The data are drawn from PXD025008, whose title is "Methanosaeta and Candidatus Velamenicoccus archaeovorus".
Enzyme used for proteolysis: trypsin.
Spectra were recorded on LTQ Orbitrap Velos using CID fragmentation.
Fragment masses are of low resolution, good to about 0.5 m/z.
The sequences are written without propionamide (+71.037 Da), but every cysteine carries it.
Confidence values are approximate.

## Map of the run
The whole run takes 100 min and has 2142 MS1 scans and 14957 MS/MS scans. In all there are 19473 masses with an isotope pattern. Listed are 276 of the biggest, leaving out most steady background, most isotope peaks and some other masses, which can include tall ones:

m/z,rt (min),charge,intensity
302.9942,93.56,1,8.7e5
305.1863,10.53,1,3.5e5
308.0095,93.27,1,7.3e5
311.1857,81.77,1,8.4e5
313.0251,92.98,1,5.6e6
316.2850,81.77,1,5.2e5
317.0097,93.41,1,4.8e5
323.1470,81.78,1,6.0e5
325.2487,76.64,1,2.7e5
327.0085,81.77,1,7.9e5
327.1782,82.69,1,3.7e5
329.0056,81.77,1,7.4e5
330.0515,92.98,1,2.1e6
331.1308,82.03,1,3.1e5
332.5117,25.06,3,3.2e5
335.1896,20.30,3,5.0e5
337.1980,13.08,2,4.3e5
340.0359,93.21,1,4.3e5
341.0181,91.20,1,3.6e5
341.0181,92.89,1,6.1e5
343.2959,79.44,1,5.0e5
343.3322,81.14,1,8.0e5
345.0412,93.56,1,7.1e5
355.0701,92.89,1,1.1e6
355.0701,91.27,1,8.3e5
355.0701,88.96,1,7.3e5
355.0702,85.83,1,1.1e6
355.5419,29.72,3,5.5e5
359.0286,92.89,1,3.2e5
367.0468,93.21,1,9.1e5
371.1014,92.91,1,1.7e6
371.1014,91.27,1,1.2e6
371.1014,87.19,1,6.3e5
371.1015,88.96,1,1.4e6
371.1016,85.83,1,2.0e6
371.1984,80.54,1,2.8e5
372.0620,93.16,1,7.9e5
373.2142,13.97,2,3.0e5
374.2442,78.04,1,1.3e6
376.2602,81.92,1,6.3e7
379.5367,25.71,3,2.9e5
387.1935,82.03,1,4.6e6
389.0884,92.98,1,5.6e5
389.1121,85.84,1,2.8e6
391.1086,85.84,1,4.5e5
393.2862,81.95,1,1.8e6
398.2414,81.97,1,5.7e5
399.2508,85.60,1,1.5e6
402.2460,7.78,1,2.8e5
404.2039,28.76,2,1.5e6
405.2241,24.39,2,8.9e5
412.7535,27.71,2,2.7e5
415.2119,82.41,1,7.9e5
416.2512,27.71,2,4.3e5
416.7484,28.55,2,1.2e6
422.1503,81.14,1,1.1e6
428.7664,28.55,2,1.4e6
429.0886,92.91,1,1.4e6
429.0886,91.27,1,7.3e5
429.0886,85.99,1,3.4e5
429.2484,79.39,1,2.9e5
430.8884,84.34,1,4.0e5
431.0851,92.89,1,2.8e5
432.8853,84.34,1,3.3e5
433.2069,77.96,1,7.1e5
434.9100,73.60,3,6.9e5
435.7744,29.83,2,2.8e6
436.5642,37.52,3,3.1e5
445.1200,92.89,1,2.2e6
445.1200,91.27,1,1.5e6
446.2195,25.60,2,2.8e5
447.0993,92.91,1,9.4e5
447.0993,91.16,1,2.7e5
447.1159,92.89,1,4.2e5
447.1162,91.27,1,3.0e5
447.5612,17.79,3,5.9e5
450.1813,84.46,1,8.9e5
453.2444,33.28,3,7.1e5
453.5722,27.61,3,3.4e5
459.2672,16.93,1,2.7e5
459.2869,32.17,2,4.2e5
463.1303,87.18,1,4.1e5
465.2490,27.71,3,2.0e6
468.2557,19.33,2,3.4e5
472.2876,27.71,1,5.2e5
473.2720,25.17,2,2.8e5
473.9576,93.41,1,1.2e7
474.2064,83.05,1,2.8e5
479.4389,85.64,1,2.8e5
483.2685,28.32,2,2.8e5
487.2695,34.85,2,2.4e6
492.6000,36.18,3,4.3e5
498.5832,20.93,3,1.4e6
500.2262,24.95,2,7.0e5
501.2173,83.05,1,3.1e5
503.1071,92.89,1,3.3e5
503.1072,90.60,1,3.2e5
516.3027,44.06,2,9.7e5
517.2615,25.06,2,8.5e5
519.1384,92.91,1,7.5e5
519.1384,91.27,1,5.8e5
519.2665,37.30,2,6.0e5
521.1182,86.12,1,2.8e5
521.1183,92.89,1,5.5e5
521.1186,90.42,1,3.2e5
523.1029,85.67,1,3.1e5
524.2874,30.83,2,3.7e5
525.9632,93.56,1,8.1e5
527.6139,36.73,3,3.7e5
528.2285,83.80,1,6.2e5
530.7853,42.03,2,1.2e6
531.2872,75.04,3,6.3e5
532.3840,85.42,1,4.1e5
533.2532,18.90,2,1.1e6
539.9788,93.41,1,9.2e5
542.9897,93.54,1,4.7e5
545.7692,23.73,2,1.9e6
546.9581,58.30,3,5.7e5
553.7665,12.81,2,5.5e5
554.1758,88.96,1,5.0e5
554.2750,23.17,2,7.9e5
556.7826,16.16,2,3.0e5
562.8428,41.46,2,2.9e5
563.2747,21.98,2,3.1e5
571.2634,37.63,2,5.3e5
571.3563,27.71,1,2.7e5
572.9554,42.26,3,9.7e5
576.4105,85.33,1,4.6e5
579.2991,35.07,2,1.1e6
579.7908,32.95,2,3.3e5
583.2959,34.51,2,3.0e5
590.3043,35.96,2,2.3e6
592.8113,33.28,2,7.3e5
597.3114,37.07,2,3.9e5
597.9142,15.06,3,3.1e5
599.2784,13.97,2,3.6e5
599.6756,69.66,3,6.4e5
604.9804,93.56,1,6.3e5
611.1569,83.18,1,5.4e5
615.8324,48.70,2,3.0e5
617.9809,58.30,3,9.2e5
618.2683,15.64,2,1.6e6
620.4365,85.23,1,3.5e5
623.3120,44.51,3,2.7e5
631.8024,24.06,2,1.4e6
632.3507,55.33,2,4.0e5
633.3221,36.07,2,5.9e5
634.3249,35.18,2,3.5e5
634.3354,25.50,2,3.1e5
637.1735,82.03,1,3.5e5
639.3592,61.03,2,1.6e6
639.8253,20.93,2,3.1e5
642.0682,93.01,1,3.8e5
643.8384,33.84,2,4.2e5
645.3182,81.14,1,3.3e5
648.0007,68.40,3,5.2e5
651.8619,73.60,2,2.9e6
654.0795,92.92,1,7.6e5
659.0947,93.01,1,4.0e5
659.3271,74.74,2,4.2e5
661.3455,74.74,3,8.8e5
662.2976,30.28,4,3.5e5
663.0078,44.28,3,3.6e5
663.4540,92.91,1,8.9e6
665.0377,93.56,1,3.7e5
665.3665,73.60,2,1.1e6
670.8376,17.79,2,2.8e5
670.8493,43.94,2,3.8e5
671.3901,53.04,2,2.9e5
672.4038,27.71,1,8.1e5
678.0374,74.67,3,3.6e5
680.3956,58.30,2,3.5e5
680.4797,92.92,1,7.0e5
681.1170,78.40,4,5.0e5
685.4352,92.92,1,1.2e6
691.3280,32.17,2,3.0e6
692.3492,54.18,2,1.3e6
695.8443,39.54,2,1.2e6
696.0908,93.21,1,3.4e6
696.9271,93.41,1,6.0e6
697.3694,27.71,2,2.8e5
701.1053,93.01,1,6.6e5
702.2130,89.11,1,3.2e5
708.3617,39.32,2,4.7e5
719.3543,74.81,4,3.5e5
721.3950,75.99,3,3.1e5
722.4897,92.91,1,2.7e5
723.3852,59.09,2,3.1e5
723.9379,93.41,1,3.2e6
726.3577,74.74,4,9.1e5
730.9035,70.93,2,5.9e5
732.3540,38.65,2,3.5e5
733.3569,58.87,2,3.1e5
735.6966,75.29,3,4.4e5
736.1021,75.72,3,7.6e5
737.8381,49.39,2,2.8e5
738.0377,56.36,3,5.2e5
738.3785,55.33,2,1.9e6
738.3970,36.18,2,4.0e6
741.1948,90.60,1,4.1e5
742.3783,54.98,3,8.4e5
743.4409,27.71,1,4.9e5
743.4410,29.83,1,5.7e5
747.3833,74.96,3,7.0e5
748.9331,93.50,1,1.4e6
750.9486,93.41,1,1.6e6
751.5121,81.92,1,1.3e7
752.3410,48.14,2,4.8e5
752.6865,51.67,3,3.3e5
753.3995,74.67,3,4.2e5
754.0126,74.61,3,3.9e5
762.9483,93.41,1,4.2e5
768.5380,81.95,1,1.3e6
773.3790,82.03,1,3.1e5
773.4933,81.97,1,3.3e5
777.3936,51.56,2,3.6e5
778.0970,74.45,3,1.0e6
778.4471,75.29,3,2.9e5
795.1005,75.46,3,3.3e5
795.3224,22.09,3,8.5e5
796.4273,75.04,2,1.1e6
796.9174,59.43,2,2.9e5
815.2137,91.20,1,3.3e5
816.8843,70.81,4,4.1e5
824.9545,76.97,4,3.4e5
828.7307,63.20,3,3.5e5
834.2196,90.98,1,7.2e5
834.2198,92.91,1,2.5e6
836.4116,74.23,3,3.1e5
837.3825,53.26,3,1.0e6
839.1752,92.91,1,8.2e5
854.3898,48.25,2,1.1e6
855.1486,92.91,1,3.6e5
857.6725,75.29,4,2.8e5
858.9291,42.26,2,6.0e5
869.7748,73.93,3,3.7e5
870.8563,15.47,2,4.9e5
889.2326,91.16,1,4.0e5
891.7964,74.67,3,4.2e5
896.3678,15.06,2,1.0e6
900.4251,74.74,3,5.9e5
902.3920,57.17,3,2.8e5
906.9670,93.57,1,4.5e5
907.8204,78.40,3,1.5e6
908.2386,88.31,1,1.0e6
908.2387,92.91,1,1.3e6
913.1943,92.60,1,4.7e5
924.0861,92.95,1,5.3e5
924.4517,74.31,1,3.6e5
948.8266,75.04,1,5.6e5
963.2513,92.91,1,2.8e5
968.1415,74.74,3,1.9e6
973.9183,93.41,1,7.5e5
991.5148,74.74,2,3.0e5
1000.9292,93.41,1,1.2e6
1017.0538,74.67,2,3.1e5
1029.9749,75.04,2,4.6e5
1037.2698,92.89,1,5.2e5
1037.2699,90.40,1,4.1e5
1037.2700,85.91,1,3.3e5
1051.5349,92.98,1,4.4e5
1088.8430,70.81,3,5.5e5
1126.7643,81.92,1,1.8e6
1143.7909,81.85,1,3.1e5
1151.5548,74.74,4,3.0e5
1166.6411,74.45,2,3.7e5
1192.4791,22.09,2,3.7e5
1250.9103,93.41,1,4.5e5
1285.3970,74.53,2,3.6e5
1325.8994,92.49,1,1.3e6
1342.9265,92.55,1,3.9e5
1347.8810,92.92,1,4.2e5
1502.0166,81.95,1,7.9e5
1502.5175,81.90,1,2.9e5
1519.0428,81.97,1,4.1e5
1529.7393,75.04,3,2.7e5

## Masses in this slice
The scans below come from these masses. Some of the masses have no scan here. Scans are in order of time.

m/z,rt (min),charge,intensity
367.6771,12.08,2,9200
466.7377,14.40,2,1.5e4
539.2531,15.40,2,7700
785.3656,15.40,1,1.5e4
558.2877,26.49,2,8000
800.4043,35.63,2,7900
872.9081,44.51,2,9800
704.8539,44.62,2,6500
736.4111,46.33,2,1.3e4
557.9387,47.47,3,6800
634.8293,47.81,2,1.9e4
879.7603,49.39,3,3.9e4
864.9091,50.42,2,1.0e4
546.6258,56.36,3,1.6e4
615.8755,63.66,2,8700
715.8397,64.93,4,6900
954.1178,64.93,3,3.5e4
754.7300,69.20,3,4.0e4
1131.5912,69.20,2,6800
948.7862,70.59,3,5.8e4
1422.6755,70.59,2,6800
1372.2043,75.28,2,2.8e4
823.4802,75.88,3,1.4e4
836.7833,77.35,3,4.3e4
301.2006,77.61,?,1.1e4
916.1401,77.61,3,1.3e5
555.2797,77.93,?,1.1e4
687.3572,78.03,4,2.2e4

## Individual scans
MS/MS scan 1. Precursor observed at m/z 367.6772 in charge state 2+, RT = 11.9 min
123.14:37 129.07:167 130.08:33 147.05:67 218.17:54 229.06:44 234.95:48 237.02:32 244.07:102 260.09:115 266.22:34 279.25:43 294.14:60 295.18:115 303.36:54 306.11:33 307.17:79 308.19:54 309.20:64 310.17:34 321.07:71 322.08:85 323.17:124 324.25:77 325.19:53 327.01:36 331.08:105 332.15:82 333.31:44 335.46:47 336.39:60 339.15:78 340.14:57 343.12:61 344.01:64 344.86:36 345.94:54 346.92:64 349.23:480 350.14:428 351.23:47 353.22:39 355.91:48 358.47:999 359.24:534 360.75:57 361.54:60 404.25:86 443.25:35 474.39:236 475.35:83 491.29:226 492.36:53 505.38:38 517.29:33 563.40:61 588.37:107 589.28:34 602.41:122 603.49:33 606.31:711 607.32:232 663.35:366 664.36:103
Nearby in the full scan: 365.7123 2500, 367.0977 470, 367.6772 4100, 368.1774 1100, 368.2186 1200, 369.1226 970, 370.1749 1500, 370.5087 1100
Annotation:
147.05	y1 +K
218.17	y2 +A
404.25	y3 +W
491.29	y4 +S
606.31	y5 +D
663.35	y6 +G
129.07	b2 +AG
244.07	b3 +D
331.08	b4 +S
517.29	b5 +W
323.17	y6-H2O++
588.37	b6 or y5-H2O
358.47	p-H2O++
492.36	y4 iso1
607.32	y5 iso1
664.36	y6 iso1
Proposed peptide: AGDSWAK
Estimated probability: 99%

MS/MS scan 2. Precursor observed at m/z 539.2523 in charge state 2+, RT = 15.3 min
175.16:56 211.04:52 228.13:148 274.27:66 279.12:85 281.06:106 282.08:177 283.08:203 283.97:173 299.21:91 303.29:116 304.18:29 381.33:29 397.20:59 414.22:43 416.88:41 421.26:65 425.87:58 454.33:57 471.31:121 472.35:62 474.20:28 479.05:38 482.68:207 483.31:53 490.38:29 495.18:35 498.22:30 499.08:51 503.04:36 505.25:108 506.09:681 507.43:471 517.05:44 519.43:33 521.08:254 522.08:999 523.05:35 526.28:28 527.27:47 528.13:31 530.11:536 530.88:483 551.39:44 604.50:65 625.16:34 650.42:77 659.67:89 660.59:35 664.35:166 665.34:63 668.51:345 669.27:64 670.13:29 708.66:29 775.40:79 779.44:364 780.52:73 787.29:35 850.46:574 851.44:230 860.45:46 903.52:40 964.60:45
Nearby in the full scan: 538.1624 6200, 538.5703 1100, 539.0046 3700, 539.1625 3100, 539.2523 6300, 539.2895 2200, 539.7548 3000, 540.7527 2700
Annotation: no ion series assigned
Proposed peptide: no peptide assigned

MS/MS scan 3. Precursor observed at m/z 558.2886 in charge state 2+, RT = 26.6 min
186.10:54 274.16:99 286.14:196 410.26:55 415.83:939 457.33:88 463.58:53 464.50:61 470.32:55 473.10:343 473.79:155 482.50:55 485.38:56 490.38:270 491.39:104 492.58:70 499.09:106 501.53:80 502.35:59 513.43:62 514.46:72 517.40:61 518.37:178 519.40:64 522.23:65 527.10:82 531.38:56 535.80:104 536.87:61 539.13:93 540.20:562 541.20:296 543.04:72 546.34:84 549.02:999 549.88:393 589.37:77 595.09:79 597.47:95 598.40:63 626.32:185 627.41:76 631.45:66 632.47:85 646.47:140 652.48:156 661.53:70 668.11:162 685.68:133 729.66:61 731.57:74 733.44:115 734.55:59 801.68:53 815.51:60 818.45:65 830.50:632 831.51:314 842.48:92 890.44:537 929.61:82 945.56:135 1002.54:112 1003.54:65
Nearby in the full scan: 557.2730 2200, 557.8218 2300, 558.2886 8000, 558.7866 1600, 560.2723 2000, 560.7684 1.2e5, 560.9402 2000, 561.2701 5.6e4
Annotation:
274.16	y2 +VR
490.38	y4 +SE
589.37	y5 +V
646.47	y6 +G
733.44	y7 +S
830.50	y8 +P
415.83	y8++
945.56	y9 +D
473.10	y9++
1002.54	y10 +G
286.14	b3 +IGD
470.32	b5 +PS
626.32	b7 +GV
842.48	b9 +SE
549.02	p-H2O++
491.39	y4 iso1
627.41	b7 iso1
734.55	y7 iso1
831.51	y8 iso1
1003.54	y10 iso1
Proposed peptide: IGDPSGVSEVR
Estimated probability: 99%

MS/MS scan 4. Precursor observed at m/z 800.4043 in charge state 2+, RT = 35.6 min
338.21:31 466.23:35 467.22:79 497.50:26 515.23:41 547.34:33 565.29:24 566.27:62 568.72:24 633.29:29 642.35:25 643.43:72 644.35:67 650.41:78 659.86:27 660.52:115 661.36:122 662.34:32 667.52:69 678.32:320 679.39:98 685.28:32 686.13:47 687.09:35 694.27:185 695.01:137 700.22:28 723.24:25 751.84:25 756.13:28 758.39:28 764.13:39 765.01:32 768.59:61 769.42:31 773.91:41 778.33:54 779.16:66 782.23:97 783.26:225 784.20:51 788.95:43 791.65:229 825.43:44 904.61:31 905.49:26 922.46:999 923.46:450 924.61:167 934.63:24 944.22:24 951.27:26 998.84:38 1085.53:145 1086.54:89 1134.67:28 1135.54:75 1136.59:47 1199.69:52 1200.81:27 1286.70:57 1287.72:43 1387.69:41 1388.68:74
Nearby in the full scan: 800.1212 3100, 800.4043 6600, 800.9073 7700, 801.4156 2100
Annotation:
338.21	y2 +YR
467.22	y3 +E
566.27	y4 +V
825.43	y7 +GTT
922.46	y8 +P
1085.53	y9 +Y
1199.69	y10 +N
1286.70	y11 +S
1387.69	y12 +T
694.27	y12++
515.23	b5
678.32	b6 +Y
660.52	b6-H2O
661.36	b6-NH3
758.39	b7-NH3
791.65	p-H2O++
662.34	b6-NH3 iso1
679.39	b6 iso1
923.46	y8 iso1
1086.54	y9 iso1
1200.81	y10 iso1
1287.72	y11 iso1
Proposed peptide: VITSNYPGTTVEYR
Estimated probability: 99%

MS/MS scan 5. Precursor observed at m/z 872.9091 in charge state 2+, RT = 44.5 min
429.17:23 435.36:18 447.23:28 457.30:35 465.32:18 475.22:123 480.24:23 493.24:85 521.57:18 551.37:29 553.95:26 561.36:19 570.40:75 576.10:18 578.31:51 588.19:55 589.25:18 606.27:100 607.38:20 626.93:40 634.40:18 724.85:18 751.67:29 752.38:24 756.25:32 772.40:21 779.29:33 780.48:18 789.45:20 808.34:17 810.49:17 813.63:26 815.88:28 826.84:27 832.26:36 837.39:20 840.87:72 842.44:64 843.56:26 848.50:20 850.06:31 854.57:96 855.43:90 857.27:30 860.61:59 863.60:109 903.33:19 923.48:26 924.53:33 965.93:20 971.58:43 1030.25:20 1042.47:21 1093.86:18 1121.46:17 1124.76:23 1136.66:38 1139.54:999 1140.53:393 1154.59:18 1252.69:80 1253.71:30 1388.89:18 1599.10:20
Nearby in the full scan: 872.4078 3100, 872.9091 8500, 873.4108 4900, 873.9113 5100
Annotation:
480.24	y4
551.37	y5 +A
842.44	y8 +GYA
971.58	y9 +E
1042.47	y10 +A
1139.54	y11 +P
570.40	y11++
1252.69	y12 +I
626.93	y12++
493.24	b4
606.27	b5 +I
475.22	b4-H2O
578.31	a5
863.60	p-H2O++
607.38	b5 iso1
843.56	y8 iso1
1140.53	y11 iso1
1253.71	y12 iso1
Proposed peptide: EISYIPAEGYAAGEM(ox)K
Estimated probability: 99%

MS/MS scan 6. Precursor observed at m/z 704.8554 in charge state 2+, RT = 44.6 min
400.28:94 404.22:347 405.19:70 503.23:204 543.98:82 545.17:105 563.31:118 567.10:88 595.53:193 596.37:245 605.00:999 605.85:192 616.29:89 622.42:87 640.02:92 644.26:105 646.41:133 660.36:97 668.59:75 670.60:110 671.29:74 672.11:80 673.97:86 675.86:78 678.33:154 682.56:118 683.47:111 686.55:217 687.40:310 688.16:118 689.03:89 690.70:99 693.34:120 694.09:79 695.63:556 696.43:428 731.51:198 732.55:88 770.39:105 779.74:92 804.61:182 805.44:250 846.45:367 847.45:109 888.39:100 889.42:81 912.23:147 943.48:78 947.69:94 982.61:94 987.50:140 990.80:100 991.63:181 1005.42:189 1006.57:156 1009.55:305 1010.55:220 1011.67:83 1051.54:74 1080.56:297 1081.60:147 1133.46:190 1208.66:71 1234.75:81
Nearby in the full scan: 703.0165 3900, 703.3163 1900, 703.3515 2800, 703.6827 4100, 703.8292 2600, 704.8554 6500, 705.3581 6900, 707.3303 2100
Annotation:
404.22	y3 +QTR
503.23	y4 +V
616.29	y5 +L
731.51	y6 +D
846.45	y7 +D
1009.55	y8 +Y
1080.56	y9 +A
1208.66	y10 +Q
605.00	y10++
400.28	b4
563.31	b5 +Y
678.33	b6 +D
1005.42	b9 +DLV
1234.75	b11 +QT
660.36	b6-H2O
888.39	b8-H2O
987.50	b9-H2O
695.63	p-H2O++
405.19	y3 iso1
732.55	y6 iso1
847.45	y7 iso1
1010.55	y8 iso1
1081.60	y9 iso1
Proposed peptide: SIQAYDDLVQTR
Estimated probability: 99%

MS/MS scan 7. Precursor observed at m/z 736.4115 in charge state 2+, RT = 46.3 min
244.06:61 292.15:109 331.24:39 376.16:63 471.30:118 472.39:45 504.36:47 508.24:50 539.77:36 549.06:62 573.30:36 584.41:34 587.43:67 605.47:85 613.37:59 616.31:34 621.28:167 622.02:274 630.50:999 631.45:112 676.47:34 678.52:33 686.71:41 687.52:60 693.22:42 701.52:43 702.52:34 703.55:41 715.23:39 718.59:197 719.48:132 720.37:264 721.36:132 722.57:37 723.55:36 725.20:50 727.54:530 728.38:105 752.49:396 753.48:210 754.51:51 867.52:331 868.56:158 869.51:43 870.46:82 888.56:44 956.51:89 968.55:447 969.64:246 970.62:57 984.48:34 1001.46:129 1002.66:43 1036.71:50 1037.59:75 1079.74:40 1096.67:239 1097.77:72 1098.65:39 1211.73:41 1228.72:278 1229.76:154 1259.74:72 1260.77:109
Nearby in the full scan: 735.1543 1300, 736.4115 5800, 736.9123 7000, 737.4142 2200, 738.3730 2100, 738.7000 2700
Annotation:
244.06	y2 +PK
471.30	y5 +GGL
584.41	y6 +L
752.49	y8 +PA
867.52	y9 +D
968.55	y10 +T
1096.67	y11 +Q
1259.74	y12 +Y
630.50	y12++
376.16	b3 +VLY
504.36	b4 +Q
605.47	b5 +T
720.37	b6 +D
888.56	b8 +PA
1001.46	b9 +L
1228.72	b12 +GGL
587.43	b5-H2O
870.46	b8-H2O
984.48	b9-NH3
1211.73	b12-NH3
727.54	p-H2O++
472.39	y5 iso1
721.36	b6 iso1
753.48	y8 iso1
868.56	y9 iso1
969.64	y10 iso1
1002.66	b9 iso1
1097.77	y11 iso1
1229.76	b12 iso1
Proposed peptide: VLYQTDPALGGLPK
Estimated probability: 99%

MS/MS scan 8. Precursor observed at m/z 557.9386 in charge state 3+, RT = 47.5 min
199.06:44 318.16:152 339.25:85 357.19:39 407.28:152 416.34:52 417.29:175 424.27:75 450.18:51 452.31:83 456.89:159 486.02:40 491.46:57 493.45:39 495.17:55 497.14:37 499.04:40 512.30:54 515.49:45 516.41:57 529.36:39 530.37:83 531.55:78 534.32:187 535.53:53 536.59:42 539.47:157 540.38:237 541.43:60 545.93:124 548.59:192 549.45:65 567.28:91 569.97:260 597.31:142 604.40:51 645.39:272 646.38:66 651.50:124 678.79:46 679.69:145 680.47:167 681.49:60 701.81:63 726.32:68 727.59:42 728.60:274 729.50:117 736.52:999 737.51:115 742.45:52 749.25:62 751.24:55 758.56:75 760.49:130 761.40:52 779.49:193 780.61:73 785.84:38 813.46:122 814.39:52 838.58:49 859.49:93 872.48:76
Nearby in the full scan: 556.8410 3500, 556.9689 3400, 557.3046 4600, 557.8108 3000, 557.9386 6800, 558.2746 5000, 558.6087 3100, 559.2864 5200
Annotation:
450.18	y3 +QFR
597.31	y4 +M(ox)
726.32	y5 +E
813.46	y6 +S
407.28	y6++
456.89	y7++ +V
569.97	y9++ +PE
651.50	y10++ +Y
701.81	y11++ +T
534.32	b5
760.49	b7 +PE
859.49	b8 +V
761.40	b7 iso1
814.39	y6 iso1
Proposed peptide: LGVTYPEVSEM(ox)QFR
Estimated probability: 99%

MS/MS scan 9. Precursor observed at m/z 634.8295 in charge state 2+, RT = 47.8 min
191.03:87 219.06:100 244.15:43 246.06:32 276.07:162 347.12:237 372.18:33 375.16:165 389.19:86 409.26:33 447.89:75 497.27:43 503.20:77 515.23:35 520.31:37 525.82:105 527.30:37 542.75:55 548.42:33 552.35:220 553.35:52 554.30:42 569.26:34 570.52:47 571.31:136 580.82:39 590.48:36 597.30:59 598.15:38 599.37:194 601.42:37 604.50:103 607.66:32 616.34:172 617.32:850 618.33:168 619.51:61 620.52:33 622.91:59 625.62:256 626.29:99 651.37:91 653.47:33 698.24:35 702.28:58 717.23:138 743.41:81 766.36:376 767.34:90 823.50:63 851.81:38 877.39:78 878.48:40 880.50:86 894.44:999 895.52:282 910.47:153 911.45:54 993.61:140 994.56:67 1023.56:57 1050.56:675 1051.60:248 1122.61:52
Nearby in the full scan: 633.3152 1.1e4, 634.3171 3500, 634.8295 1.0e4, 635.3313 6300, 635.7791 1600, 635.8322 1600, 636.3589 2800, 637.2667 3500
Annotation:
389.19	y3 +IEK
552.35	y4 +Y
651.37	y5 +V
766.36	y6 +D
894.44	y7 +Q
447.89	y7++
497.27	y8++ +V
1050.56	y9 +G
525.82	y9++
599.37	y10++ +F
219.06	b2 +AF
375.16	b4 +GV
503.20	b5 +Q
717.23	b7 +DV
880.50	b8 +Y
1122.61	b10 +IE
372.18	y3-NH3
877.39	y7-NH3
191.03	a2
347.12	a4
276.07	b3 or y2
993.61	y8 or b9
625.62	p-H2O++
553.35	y4 iso1
767.34	y6 iso1
878.48	y7-NH3 iso1
895.52	y7 iso1
1051.60	y9 iso1
Proposed peptide: AFGVQDVYIEK
Estimated probability: 99%

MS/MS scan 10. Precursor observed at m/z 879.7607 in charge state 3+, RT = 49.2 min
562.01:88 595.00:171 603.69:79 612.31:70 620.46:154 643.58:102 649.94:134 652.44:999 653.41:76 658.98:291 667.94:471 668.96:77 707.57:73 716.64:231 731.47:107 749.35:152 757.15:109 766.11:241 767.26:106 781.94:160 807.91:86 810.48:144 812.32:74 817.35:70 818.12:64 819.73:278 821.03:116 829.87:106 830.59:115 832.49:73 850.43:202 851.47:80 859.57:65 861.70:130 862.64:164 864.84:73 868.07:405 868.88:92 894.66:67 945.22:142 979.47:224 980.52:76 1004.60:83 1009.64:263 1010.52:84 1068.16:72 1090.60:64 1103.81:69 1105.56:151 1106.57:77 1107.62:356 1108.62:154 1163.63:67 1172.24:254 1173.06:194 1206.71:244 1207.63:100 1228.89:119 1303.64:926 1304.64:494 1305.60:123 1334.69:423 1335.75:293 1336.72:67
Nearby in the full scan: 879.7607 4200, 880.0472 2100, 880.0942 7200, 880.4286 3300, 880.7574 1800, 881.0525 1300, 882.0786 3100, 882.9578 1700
Annotation: no ion series assigned
Proposed peptide: no confident match

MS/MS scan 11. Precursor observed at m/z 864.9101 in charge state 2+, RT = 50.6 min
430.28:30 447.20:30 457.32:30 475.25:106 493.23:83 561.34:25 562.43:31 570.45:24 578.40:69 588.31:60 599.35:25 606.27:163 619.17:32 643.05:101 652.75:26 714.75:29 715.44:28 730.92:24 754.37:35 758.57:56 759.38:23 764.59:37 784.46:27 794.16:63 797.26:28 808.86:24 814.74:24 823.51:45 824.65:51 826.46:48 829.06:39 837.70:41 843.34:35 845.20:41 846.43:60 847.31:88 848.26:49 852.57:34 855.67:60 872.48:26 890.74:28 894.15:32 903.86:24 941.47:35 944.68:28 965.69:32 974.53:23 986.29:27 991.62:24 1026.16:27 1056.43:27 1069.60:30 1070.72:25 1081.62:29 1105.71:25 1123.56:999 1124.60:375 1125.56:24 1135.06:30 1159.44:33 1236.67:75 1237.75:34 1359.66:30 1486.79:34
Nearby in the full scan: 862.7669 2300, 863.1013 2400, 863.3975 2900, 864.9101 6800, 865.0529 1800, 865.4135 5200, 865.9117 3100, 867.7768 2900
Compared with scan 5, this peptide measures about 16.00 Da lighter. Shared peaks include that scan's b4. Shifted by that mass: that scan's y8 to 826.46, y11 to 1123.56, y12 to 1236.67.
Annotation:
826.46	y8
1123.56	y11 +PAE
1236.67	y12 +I
1486.79	y14 +SY
493.23	b4
447.20	y4-NH3
475.25	b4-H2O
578.40	a5
606.27	y6 or b5
1124.60	y11 iso1
1237.75	y12 iso1
Proposed peptide: EISYIPAEGYAAGEMK
Estimated probability: 90%

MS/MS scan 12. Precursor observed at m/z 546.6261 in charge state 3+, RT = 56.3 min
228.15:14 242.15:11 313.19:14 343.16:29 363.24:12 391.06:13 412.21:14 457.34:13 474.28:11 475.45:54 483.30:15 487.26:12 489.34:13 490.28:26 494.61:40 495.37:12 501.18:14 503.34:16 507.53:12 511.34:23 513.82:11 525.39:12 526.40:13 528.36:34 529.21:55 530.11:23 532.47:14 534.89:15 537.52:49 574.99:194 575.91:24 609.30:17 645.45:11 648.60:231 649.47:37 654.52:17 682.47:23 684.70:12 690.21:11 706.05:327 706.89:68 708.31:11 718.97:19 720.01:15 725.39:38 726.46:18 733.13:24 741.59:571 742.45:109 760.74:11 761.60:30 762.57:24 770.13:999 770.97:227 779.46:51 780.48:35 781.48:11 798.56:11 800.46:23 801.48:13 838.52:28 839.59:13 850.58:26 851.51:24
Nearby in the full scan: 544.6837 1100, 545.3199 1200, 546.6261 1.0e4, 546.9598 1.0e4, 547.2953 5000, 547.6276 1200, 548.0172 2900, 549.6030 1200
Annotation:
725.39	y6
838.52	y7 +L
574.99	y10++ +PNV
648.60	y11++ +F
706.05	y12++ +D
741.59	y13++ +A
770.13	y14++ +G
343.16	b4
490.28	b5 +F
800.46	b8 +PNV
682.47	b13++
726.46	y6 iso1
801.48	b8 iso1
839.59	y7 iso1
Proposed peptide: VGADFPNVLAEIHQK
Estimated probability: 99%

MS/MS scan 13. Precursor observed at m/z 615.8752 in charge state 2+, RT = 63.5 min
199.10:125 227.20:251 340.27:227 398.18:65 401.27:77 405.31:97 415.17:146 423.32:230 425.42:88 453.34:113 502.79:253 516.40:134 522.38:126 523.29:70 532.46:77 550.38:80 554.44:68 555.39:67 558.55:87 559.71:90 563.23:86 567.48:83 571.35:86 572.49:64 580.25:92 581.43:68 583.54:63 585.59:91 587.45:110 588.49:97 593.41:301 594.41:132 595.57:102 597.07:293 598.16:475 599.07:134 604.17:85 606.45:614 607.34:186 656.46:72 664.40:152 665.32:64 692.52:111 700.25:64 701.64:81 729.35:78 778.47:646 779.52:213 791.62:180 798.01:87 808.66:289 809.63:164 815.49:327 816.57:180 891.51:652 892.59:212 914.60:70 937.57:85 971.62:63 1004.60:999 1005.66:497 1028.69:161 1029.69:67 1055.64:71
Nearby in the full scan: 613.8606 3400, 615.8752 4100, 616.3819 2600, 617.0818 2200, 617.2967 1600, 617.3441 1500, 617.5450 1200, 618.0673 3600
Annotation:
423.32	y3 +EFK
522.38	y4 +V
593.41	y5 +A
664.40	y6 +A
778.47	y7 +N
891.51	y8 +L
1004.60	y9 +L
502.79	y9++
227.20	b2 +IL
340.27	b3 +L
453.34	b4 +L
567.48	b5 +N
808.66	b8 +AAV
937.57	b9 +E
550.38	b5-NH3
692.52	b7-NH3
791.62	b8-NH3
425.42	a4
606.45	p-H2O++
594.41	y5 iso1
665.32	y6 iso1
779.52	y7 iso1
809.63	b8 iso1
892.59	y8 iso1
1005.66	y9 iso1
Proposed peptide: ILLLNAAVEFK
Estimated probability: 99%

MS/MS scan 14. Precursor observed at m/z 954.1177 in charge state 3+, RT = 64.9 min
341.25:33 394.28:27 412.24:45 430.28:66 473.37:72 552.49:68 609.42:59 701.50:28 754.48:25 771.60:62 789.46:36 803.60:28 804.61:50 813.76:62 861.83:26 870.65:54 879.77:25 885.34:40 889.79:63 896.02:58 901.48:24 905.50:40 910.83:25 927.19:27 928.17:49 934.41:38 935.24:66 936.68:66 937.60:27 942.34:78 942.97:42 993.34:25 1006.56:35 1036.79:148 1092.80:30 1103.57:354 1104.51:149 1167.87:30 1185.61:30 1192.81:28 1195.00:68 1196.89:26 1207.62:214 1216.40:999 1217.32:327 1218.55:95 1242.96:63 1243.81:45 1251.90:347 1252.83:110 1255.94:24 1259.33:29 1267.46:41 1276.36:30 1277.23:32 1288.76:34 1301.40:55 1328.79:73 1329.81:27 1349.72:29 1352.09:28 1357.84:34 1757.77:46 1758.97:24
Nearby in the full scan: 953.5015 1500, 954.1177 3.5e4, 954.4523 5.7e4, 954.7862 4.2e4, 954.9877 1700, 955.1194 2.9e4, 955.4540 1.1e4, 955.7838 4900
Annotation:
473.37	y3 +YYK
701.50	y5 +EV
905.50	y7 +GM(ox)
1006.56	y8 +T
1103.57	y9 +P
552.49	y9++
609.42	y10++ +N
1288.76	y11 +A
803.60	y14++ +SET
934.41	y16++ +VY
1036.79	y18++ +GF
1167.87	y20++ +YV
1216.40	y21++ +P
1251.90	y22++ +A
1301.40	y23++ +V
430.28	b5
789.46	b8 +PYV
1092.80	b11 +GFV
1757.77	b17
928.17	b18++ +P
1276.36	b24++
1357.84	b25++ +Y
341.25	b4-H2O
412.24	b5-H2O
1185.61	b23-H2O++
1104.51	y9 iso1
1758.97	b17 iso1
Proposed peptide: SATVAPYVGFVYSETANPTGM(ox)EVYYK
Estimated probability: 99%

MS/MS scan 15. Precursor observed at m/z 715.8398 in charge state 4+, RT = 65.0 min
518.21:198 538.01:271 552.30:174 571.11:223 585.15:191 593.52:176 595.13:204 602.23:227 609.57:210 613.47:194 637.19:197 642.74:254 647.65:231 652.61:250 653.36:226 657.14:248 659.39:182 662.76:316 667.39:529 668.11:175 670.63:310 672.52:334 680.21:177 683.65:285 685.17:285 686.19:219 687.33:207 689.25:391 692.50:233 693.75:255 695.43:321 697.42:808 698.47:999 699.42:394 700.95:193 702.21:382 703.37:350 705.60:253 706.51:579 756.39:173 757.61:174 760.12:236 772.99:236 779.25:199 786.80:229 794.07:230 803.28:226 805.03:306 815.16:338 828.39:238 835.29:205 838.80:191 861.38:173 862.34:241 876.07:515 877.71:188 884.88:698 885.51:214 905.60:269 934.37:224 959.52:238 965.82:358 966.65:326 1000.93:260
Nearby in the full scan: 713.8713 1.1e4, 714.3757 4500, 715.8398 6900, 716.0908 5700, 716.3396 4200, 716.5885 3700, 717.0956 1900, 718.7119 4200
Same neutral mass as scan 14, in a different charge state and at about the same time. The peaks in common include that scan's y7, y14++ and y16++.
Annotation:
905.60	y7
695.43	y12++
760.12	y13++ +E
803.28	y14++ +S
884.88	y15++ +Y
934.37	y16++ +V
828.39	b9-H2O
Proposed peptide: SATVAPYVGFVYSETANPTGM(ox)EVYYK
Estimated probability: 90%

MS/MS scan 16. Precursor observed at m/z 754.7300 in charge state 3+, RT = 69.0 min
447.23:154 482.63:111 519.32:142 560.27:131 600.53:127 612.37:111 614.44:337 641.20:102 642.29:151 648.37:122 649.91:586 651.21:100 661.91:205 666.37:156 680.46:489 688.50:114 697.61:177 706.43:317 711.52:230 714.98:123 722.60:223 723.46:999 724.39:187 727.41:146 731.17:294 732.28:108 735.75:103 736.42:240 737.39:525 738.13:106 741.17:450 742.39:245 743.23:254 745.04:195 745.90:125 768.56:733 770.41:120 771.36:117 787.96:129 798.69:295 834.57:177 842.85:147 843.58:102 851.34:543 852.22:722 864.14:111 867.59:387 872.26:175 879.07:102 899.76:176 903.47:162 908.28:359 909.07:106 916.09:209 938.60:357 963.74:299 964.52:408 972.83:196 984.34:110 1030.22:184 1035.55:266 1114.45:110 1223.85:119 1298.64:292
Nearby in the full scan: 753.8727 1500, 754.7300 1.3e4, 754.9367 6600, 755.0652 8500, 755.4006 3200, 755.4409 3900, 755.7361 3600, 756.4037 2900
Annotation:
519.32	y5
666.37	y6 +F
723.46	y7 +G
851.34	y8 +Q
964.52	y9 +I
1035.55	y10 +A
680.46	y13++ +PNI
731.17	y14++ +T
787.96	y15++ +N
852.22	y16++ +Q
908.28	y17++ +I
447.23	b4
560.27	b5 +I
688.50	b6 +Q
903.47	b8 +NT
614.44	b11++ +PNI
1298.64	b12 +A
649.91	b12++
706.43	b13++ +I
770.41	b14++ +Q
916.09	b17++ +GFS
1030.22	b19++ +LD
648.37	y6-H2O
724.39	y7 iso1
Proposed peptide: FEAVIQNTPNIAIQGFSLDGK
Estimated probability: 99%

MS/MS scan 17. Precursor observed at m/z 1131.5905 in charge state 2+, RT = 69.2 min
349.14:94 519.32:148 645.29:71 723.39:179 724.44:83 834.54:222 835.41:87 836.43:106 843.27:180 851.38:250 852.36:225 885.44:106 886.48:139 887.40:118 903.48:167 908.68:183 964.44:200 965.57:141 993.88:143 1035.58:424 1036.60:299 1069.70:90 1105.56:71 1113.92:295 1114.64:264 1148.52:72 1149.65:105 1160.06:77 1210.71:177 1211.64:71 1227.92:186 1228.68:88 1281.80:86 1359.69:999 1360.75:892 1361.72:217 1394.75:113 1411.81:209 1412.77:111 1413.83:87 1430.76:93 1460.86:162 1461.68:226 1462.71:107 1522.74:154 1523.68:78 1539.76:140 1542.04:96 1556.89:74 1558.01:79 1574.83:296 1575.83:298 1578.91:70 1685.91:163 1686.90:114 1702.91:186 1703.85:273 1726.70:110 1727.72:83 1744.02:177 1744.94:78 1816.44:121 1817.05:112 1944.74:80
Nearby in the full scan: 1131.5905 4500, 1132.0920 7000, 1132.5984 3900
The same neutral mass as scan 16, in a different charge state and at about the same time. The peaks in common include that scan's b8, y5, y7, y8, y9, y10 and y17++.
Annotation:
519.32	y5
723.39	y7 +GF
851.38	y8 +Q
964.44	y9 +I
1035.58	y10 +A
1148.52	y11 +I
1359.69	y13 +PN
1460.86	y14 +T
1574.83	y15 +N
1702.91	y16 +Q
908.68	y17++ +I
903.48	b8
1114.64	b10 +PN
1411.81	b13 +IAI
1539.76	b14 +Q
1744.02	b16 +GF
1556.89	y15-H2O
1558.01	y15-NH3
1685.91	y16-NH3
885.44	b8-H2O
886.48	b8-NH3
1210.71	b11-NH3
1394.75	b13-NH3
1522.74	b14-NH3
1578.91	b15-H2O
724.44	y7 iso1
965.57	y9 iso1
1036.60	y10 iso1
1211.64	b11-NH3 iso1
1360.75	y13 iso1
1412.77	b13 iso1
1523.68	b14-NH3 iso1
1575.83	y15 iso1
1686.90	y16-NH3 iso1
1744.94	b16 iso1
Proposed peptide: FEAVIQNTPNIAIQGFSLDGK
Estimated probability: 99%

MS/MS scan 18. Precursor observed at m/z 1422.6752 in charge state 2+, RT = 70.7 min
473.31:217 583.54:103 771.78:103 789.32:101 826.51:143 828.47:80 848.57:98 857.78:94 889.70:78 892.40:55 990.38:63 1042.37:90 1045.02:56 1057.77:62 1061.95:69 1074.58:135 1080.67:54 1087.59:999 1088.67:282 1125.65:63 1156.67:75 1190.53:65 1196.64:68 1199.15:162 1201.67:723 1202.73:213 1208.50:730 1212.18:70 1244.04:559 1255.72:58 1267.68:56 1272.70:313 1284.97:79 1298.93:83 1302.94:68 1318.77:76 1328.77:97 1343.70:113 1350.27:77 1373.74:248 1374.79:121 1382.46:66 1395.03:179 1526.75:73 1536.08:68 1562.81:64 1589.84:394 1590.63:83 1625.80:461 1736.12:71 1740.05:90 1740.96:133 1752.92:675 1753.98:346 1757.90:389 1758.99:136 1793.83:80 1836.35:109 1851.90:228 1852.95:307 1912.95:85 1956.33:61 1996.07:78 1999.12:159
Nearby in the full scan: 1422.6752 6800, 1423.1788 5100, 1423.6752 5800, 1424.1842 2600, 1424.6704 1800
Against scan 14, this peptide measures about 16.00 Da lighter. The peaks in common include scan 14's b8, b17 and y3. Shifted by that mass, divided by the ion's charge: scan 14's y7 to 889.70, y9 to 1087.59, y11 to 1272.70, y21++ to 1208.50, y22++ to 1244.04.
Annotation:
473.31	y3 +YYK
889.70	y7
1087.59	y9 +PT
1201.67	y10 +N
1272.70	y11 +A
1373.74	y12 +T
1589.84	y14 +SE
1752.92	y15 +Y
1851.90	y16 +V
1999.12	y17 +F
1208.50	y21++
1244.04	y22++ +A
1343.70	y24++ +TV
789.32	b8
1255.72	b12
1757.90	b17
1199.15	y21-H2O++
828.47	b9-H2O
1074.58	b11-H2O
1625.80	b16-H2O
1740.05	b17-H2O
1740.96	b17-NH3
1996.07	b20-NH3
1088.67	y9 iso1
1202.73	y10 iso1
1374.79	y12 iso1
1753.98	y15 iso1
1758.99	b17 iso1
1852.95	y16 iso1
Proposed peptide: SATVAPYVGFVYSETANPTGMEVYYK
Estimated probability: 99%

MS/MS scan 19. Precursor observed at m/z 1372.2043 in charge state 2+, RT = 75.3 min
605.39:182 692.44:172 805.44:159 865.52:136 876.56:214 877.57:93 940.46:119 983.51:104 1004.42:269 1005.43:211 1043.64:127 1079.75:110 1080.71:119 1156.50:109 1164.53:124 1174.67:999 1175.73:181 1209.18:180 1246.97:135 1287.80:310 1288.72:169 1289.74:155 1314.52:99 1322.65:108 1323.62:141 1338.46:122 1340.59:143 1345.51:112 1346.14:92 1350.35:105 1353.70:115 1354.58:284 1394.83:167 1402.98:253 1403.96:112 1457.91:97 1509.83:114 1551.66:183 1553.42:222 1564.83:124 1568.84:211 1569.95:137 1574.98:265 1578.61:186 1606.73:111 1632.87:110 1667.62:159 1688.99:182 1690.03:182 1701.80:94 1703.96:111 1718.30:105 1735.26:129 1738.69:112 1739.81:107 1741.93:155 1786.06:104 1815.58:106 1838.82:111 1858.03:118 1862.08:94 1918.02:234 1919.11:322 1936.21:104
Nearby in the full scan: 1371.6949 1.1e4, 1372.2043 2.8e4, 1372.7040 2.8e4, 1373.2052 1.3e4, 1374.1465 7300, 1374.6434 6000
Annotation:
605.39	y5
692.44	y6 +S
805.44	y7 +L
876.56	y8 +A
1174.67	y11 +GLQ
1287.80	y12 +I
1574.98	y15 +TAD
1688.99	y17 +GG
1918.02	y20 +GGD
1314.52	y27++
1340.59	b15
1568.84	b17 +DI
865.52	b9-NH3
1322.65	b15-H2O
1323.62	b15-NH3
877.57	y8 iso1
1175.73	y11 iso1
1288.72	y12 iso1
1569.95	b17 iso1
1690.03	y17 iso1
1919.11	y20 iso1
Proposed peptide: DAINVIAQGGDGGTADIGLQALSGMLER as its M+1 isotope
Estimated probability: 80%
Other possibilities: DAIN(deam)VIAQGGDGGTADIGLQALSGMLER (5%)
The 1 Da shift has two readings: isotope or deamidation.

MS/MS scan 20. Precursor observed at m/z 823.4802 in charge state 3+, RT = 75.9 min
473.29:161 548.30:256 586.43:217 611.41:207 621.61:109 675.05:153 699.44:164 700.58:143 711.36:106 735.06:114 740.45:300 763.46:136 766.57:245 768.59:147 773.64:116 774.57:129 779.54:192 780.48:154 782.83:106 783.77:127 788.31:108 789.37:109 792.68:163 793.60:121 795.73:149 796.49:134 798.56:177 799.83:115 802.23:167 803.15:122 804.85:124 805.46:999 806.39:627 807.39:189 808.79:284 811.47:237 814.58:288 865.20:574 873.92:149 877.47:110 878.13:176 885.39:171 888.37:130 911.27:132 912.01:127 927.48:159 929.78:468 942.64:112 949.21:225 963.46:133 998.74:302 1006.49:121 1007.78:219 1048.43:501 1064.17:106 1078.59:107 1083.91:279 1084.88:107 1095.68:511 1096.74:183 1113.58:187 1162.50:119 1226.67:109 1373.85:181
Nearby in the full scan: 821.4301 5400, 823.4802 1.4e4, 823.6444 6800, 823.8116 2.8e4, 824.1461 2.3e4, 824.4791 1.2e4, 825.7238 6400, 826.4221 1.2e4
Annotation:
473.29	y4
586.43	y5 +I
699.44	y6 +L
798.56	y7 +V
1095.68	y10 +PSL
735.06	y13++ +LLM(ox)
865.20	y15++ +PY
929.78	y16++ +E
1007.78	y18++ +GV
1064.17	y19++ +I
611.41	b6
740.45	b7 +E
1113.58	b10 +PYL
1226.67	b11 +L
1373.85	b12 +M(ox)
779.54	b14++ +PS
1048.43	b19++
1083.91	b20++ +A
998.74	y9 or b18++
1096.74	y10 iso1
Proposed peptide: LIDIGVEPYLLM(ox)PSLVLIVAQR
Estimated probability: 99%

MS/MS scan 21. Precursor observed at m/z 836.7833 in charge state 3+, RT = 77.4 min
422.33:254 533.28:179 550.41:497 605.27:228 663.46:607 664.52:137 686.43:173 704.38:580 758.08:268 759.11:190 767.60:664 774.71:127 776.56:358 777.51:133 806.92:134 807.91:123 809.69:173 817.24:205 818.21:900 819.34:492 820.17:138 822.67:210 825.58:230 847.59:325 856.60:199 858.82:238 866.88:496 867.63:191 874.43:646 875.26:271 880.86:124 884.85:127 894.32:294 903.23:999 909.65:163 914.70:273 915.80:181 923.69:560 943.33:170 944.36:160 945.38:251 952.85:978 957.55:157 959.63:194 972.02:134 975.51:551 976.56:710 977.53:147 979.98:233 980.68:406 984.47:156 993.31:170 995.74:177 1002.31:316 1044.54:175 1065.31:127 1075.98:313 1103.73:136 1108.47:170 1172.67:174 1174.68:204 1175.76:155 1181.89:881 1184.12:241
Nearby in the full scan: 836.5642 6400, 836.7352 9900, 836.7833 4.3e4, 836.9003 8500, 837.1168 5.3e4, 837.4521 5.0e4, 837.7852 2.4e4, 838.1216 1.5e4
Annotation:
422.33	y3 +QFK
550.41	y4 +Q
663.46	y5 +I
776.56	y6 +L
847.59	y7 +A
976.56	y8 +E
767.60	y15++
818.21	y16++ +T
903.23	y18++ +GL
952.85	y19++ +V
1002.31	y20++ +V
1075.98	y21++ +F
605.27	b6
704.38	b7 +V
975.51	b10 +GLT
1103.73	b12 +GA
1174.68	b13 +A
866.88	b19++
923.69	b20++ +L
1181.89	b24++
959.63	y8-NH3
686.43	b7-H2O
957.55	b10-H2O
758.08	b17-H2O++
822.67	b18-H2O++
914.70	b20-H2O++
1172.67	b24-H2O++
874.43	y17++ or b9
664.52	y5 iso1
777.51	y6 iso1
977.53	y8 iso1
1175.76	b13 iso1
Proposed peptide: AASEFVVGLTGAASATVEALIQQFK
Estimated probability: 99%

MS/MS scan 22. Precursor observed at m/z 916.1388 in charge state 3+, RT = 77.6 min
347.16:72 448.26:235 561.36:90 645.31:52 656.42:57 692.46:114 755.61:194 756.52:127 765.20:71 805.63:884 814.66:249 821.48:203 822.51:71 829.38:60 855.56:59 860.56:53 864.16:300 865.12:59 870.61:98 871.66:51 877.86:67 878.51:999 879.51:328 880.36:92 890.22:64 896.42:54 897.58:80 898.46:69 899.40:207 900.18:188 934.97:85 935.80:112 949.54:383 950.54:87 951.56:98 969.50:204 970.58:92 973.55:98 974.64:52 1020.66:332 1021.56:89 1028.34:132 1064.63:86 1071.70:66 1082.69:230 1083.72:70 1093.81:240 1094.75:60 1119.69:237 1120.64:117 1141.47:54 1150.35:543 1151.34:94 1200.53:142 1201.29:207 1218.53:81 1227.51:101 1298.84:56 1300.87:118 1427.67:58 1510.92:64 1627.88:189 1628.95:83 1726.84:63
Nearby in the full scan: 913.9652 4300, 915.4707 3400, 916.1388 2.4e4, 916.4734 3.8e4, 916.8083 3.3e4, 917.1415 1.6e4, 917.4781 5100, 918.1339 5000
Annotation:
448.26	y4
561.36	y5 +I
692.46	y6 +M
821.48	y7 +E
878.51	y8 +G
949.54	y9 +A
1020.66	y10 +A
1119.69	y11 +V
656.42	b6
755.61	b7 +V
870.61	b8 +D
969.50	b9 +V
1082.69	b10 +I
1298.84	b12 +TD
1427.67	b13 +E
765.20	b14++ +T
1627.88	b15 +V
814.66	b15++
1726.84	b16 +V
864.16	b16++
899.40	b17++ +A
934.97	b18++ +A
1028.34	b20++ +GE
1150.35	b22++ +MI
1300.87	b25++ +TAE
860.56	y8-H2O
951.56	b9-H2O
1064.63	b10-H2O
1510.92	b14-H2O
805.63	b15-H2O++
1093.81	b21++ or y21-H2O++
822.51	y7 iso1
871.66	b8 iso1
879.51	y8 iso1
950.54	y9 iso1
970.58	b9 iso1
1021.56	y10 iso1
1083.72	b10 iso1
1120.64	y11 iso1
1628.95	b15 iso1
Proposed peptide: VTLDNIVDVITDETVVAAGEMITAEK
Estimated probability: 99%

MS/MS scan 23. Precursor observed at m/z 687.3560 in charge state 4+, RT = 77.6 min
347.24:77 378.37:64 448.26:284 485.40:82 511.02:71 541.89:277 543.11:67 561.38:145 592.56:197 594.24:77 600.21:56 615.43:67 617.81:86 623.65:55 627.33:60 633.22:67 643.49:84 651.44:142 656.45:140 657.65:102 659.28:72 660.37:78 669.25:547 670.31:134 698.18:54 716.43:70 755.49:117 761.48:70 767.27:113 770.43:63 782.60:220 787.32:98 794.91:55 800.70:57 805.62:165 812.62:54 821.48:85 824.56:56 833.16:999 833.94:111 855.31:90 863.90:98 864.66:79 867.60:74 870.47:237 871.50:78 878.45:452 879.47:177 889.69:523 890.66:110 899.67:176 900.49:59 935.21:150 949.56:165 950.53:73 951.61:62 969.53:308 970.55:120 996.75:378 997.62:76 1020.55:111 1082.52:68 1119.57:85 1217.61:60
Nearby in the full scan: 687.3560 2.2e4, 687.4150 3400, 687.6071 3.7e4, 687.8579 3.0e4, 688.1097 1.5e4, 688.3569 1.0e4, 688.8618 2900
The same neutral mass as scan 22, in a different charge state and at about the same time. Recurring here: scan 22's b18++, y4, y5, y7, y8, y9, y10 and y11.
Annotation:
347.24	y3 +AEK
448.26	y4 +T
561.38	y5 +I
821.48	y7 +EM
878.45	y8 +G
949.56	y9 +A
1020.55	y10 +A
1119.57	y11 +V
660.37	y13++ +TV
782.60	y15++ +DE
833.16	y16++ +T
889.69	y17++ +I
996.75	y19++ +DV
656.45	b6
755.49	b7 +V
870.47	b8 +D
969.53	b9 +V
485.40	b9++
1082.52	b10 +I
541.89	b10++
592.56	b11++ +T
863.90	b16++
899.67	b17++ +A
935.21	b18++ +A
651.44	y13-H2O++
805.62	b15-H2O++
871.50	b8 iso1
879.47	y8 iso1
950.53	y9 iso1
970.55	b9 iso1
Proposed peptide: VTLDNIVDVITDETVVAAGEMITAEK
Estimated probability: 99%

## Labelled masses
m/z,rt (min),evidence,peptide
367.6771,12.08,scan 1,AGDSWAK
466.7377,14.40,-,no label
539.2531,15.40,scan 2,no label
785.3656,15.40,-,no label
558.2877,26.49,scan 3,IGDPSGVSEVR
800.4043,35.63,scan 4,VITSNYPGTTVEYR
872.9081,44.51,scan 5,EISYIPAEGYAAGEM(ox)K
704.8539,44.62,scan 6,SIQAYDDLVQTR
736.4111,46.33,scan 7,VLYQTDPALGGLPK
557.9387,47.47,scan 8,LGVTYPEVSEM(ox)QFR
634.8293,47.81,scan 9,AFGVQDVYIEK
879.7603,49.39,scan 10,no label
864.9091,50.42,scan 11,EISYIPAEGYAAGEMK
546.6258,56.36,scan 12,VGADFPNVLAEIHQK
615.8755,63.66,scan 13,ILLLNAAVEFK
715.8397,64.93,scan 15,SATVAPYVGFVYSETANPTGM(ox)EVYYK
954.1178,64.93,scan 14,SATVAPYVGFVYSETANPTGM(ox)EVYYK
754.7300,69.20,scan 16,FEAVIQNTPNIAIQGFSLDGK
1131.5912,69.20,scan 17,FEAVIQNTPNIAIQGFSLDGK
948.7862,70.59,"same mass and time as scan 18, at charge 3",SATVAPYVGFVYSETANPTGMEVYYK
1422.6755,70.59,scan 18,SATVAPYVGFVYSETANPTGMEVYYK
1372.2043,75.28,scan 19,DAINVIAQGGDGGTADIGLQALSGMLER as its M+1 isotope (uncertain)
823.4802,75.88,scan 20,LIDIGVEPYLLM(ox)PSLVLIVAQR
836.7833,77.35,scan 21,AASEFVVGLTGAASATVEALIQQFK
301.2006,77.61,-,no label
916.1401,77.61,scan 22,VTLDNIVDVITDETVVAAGEMITAEK
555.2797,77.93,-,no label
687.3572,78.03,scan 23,VTLDNIVDVITDETVVAAGEMITAEK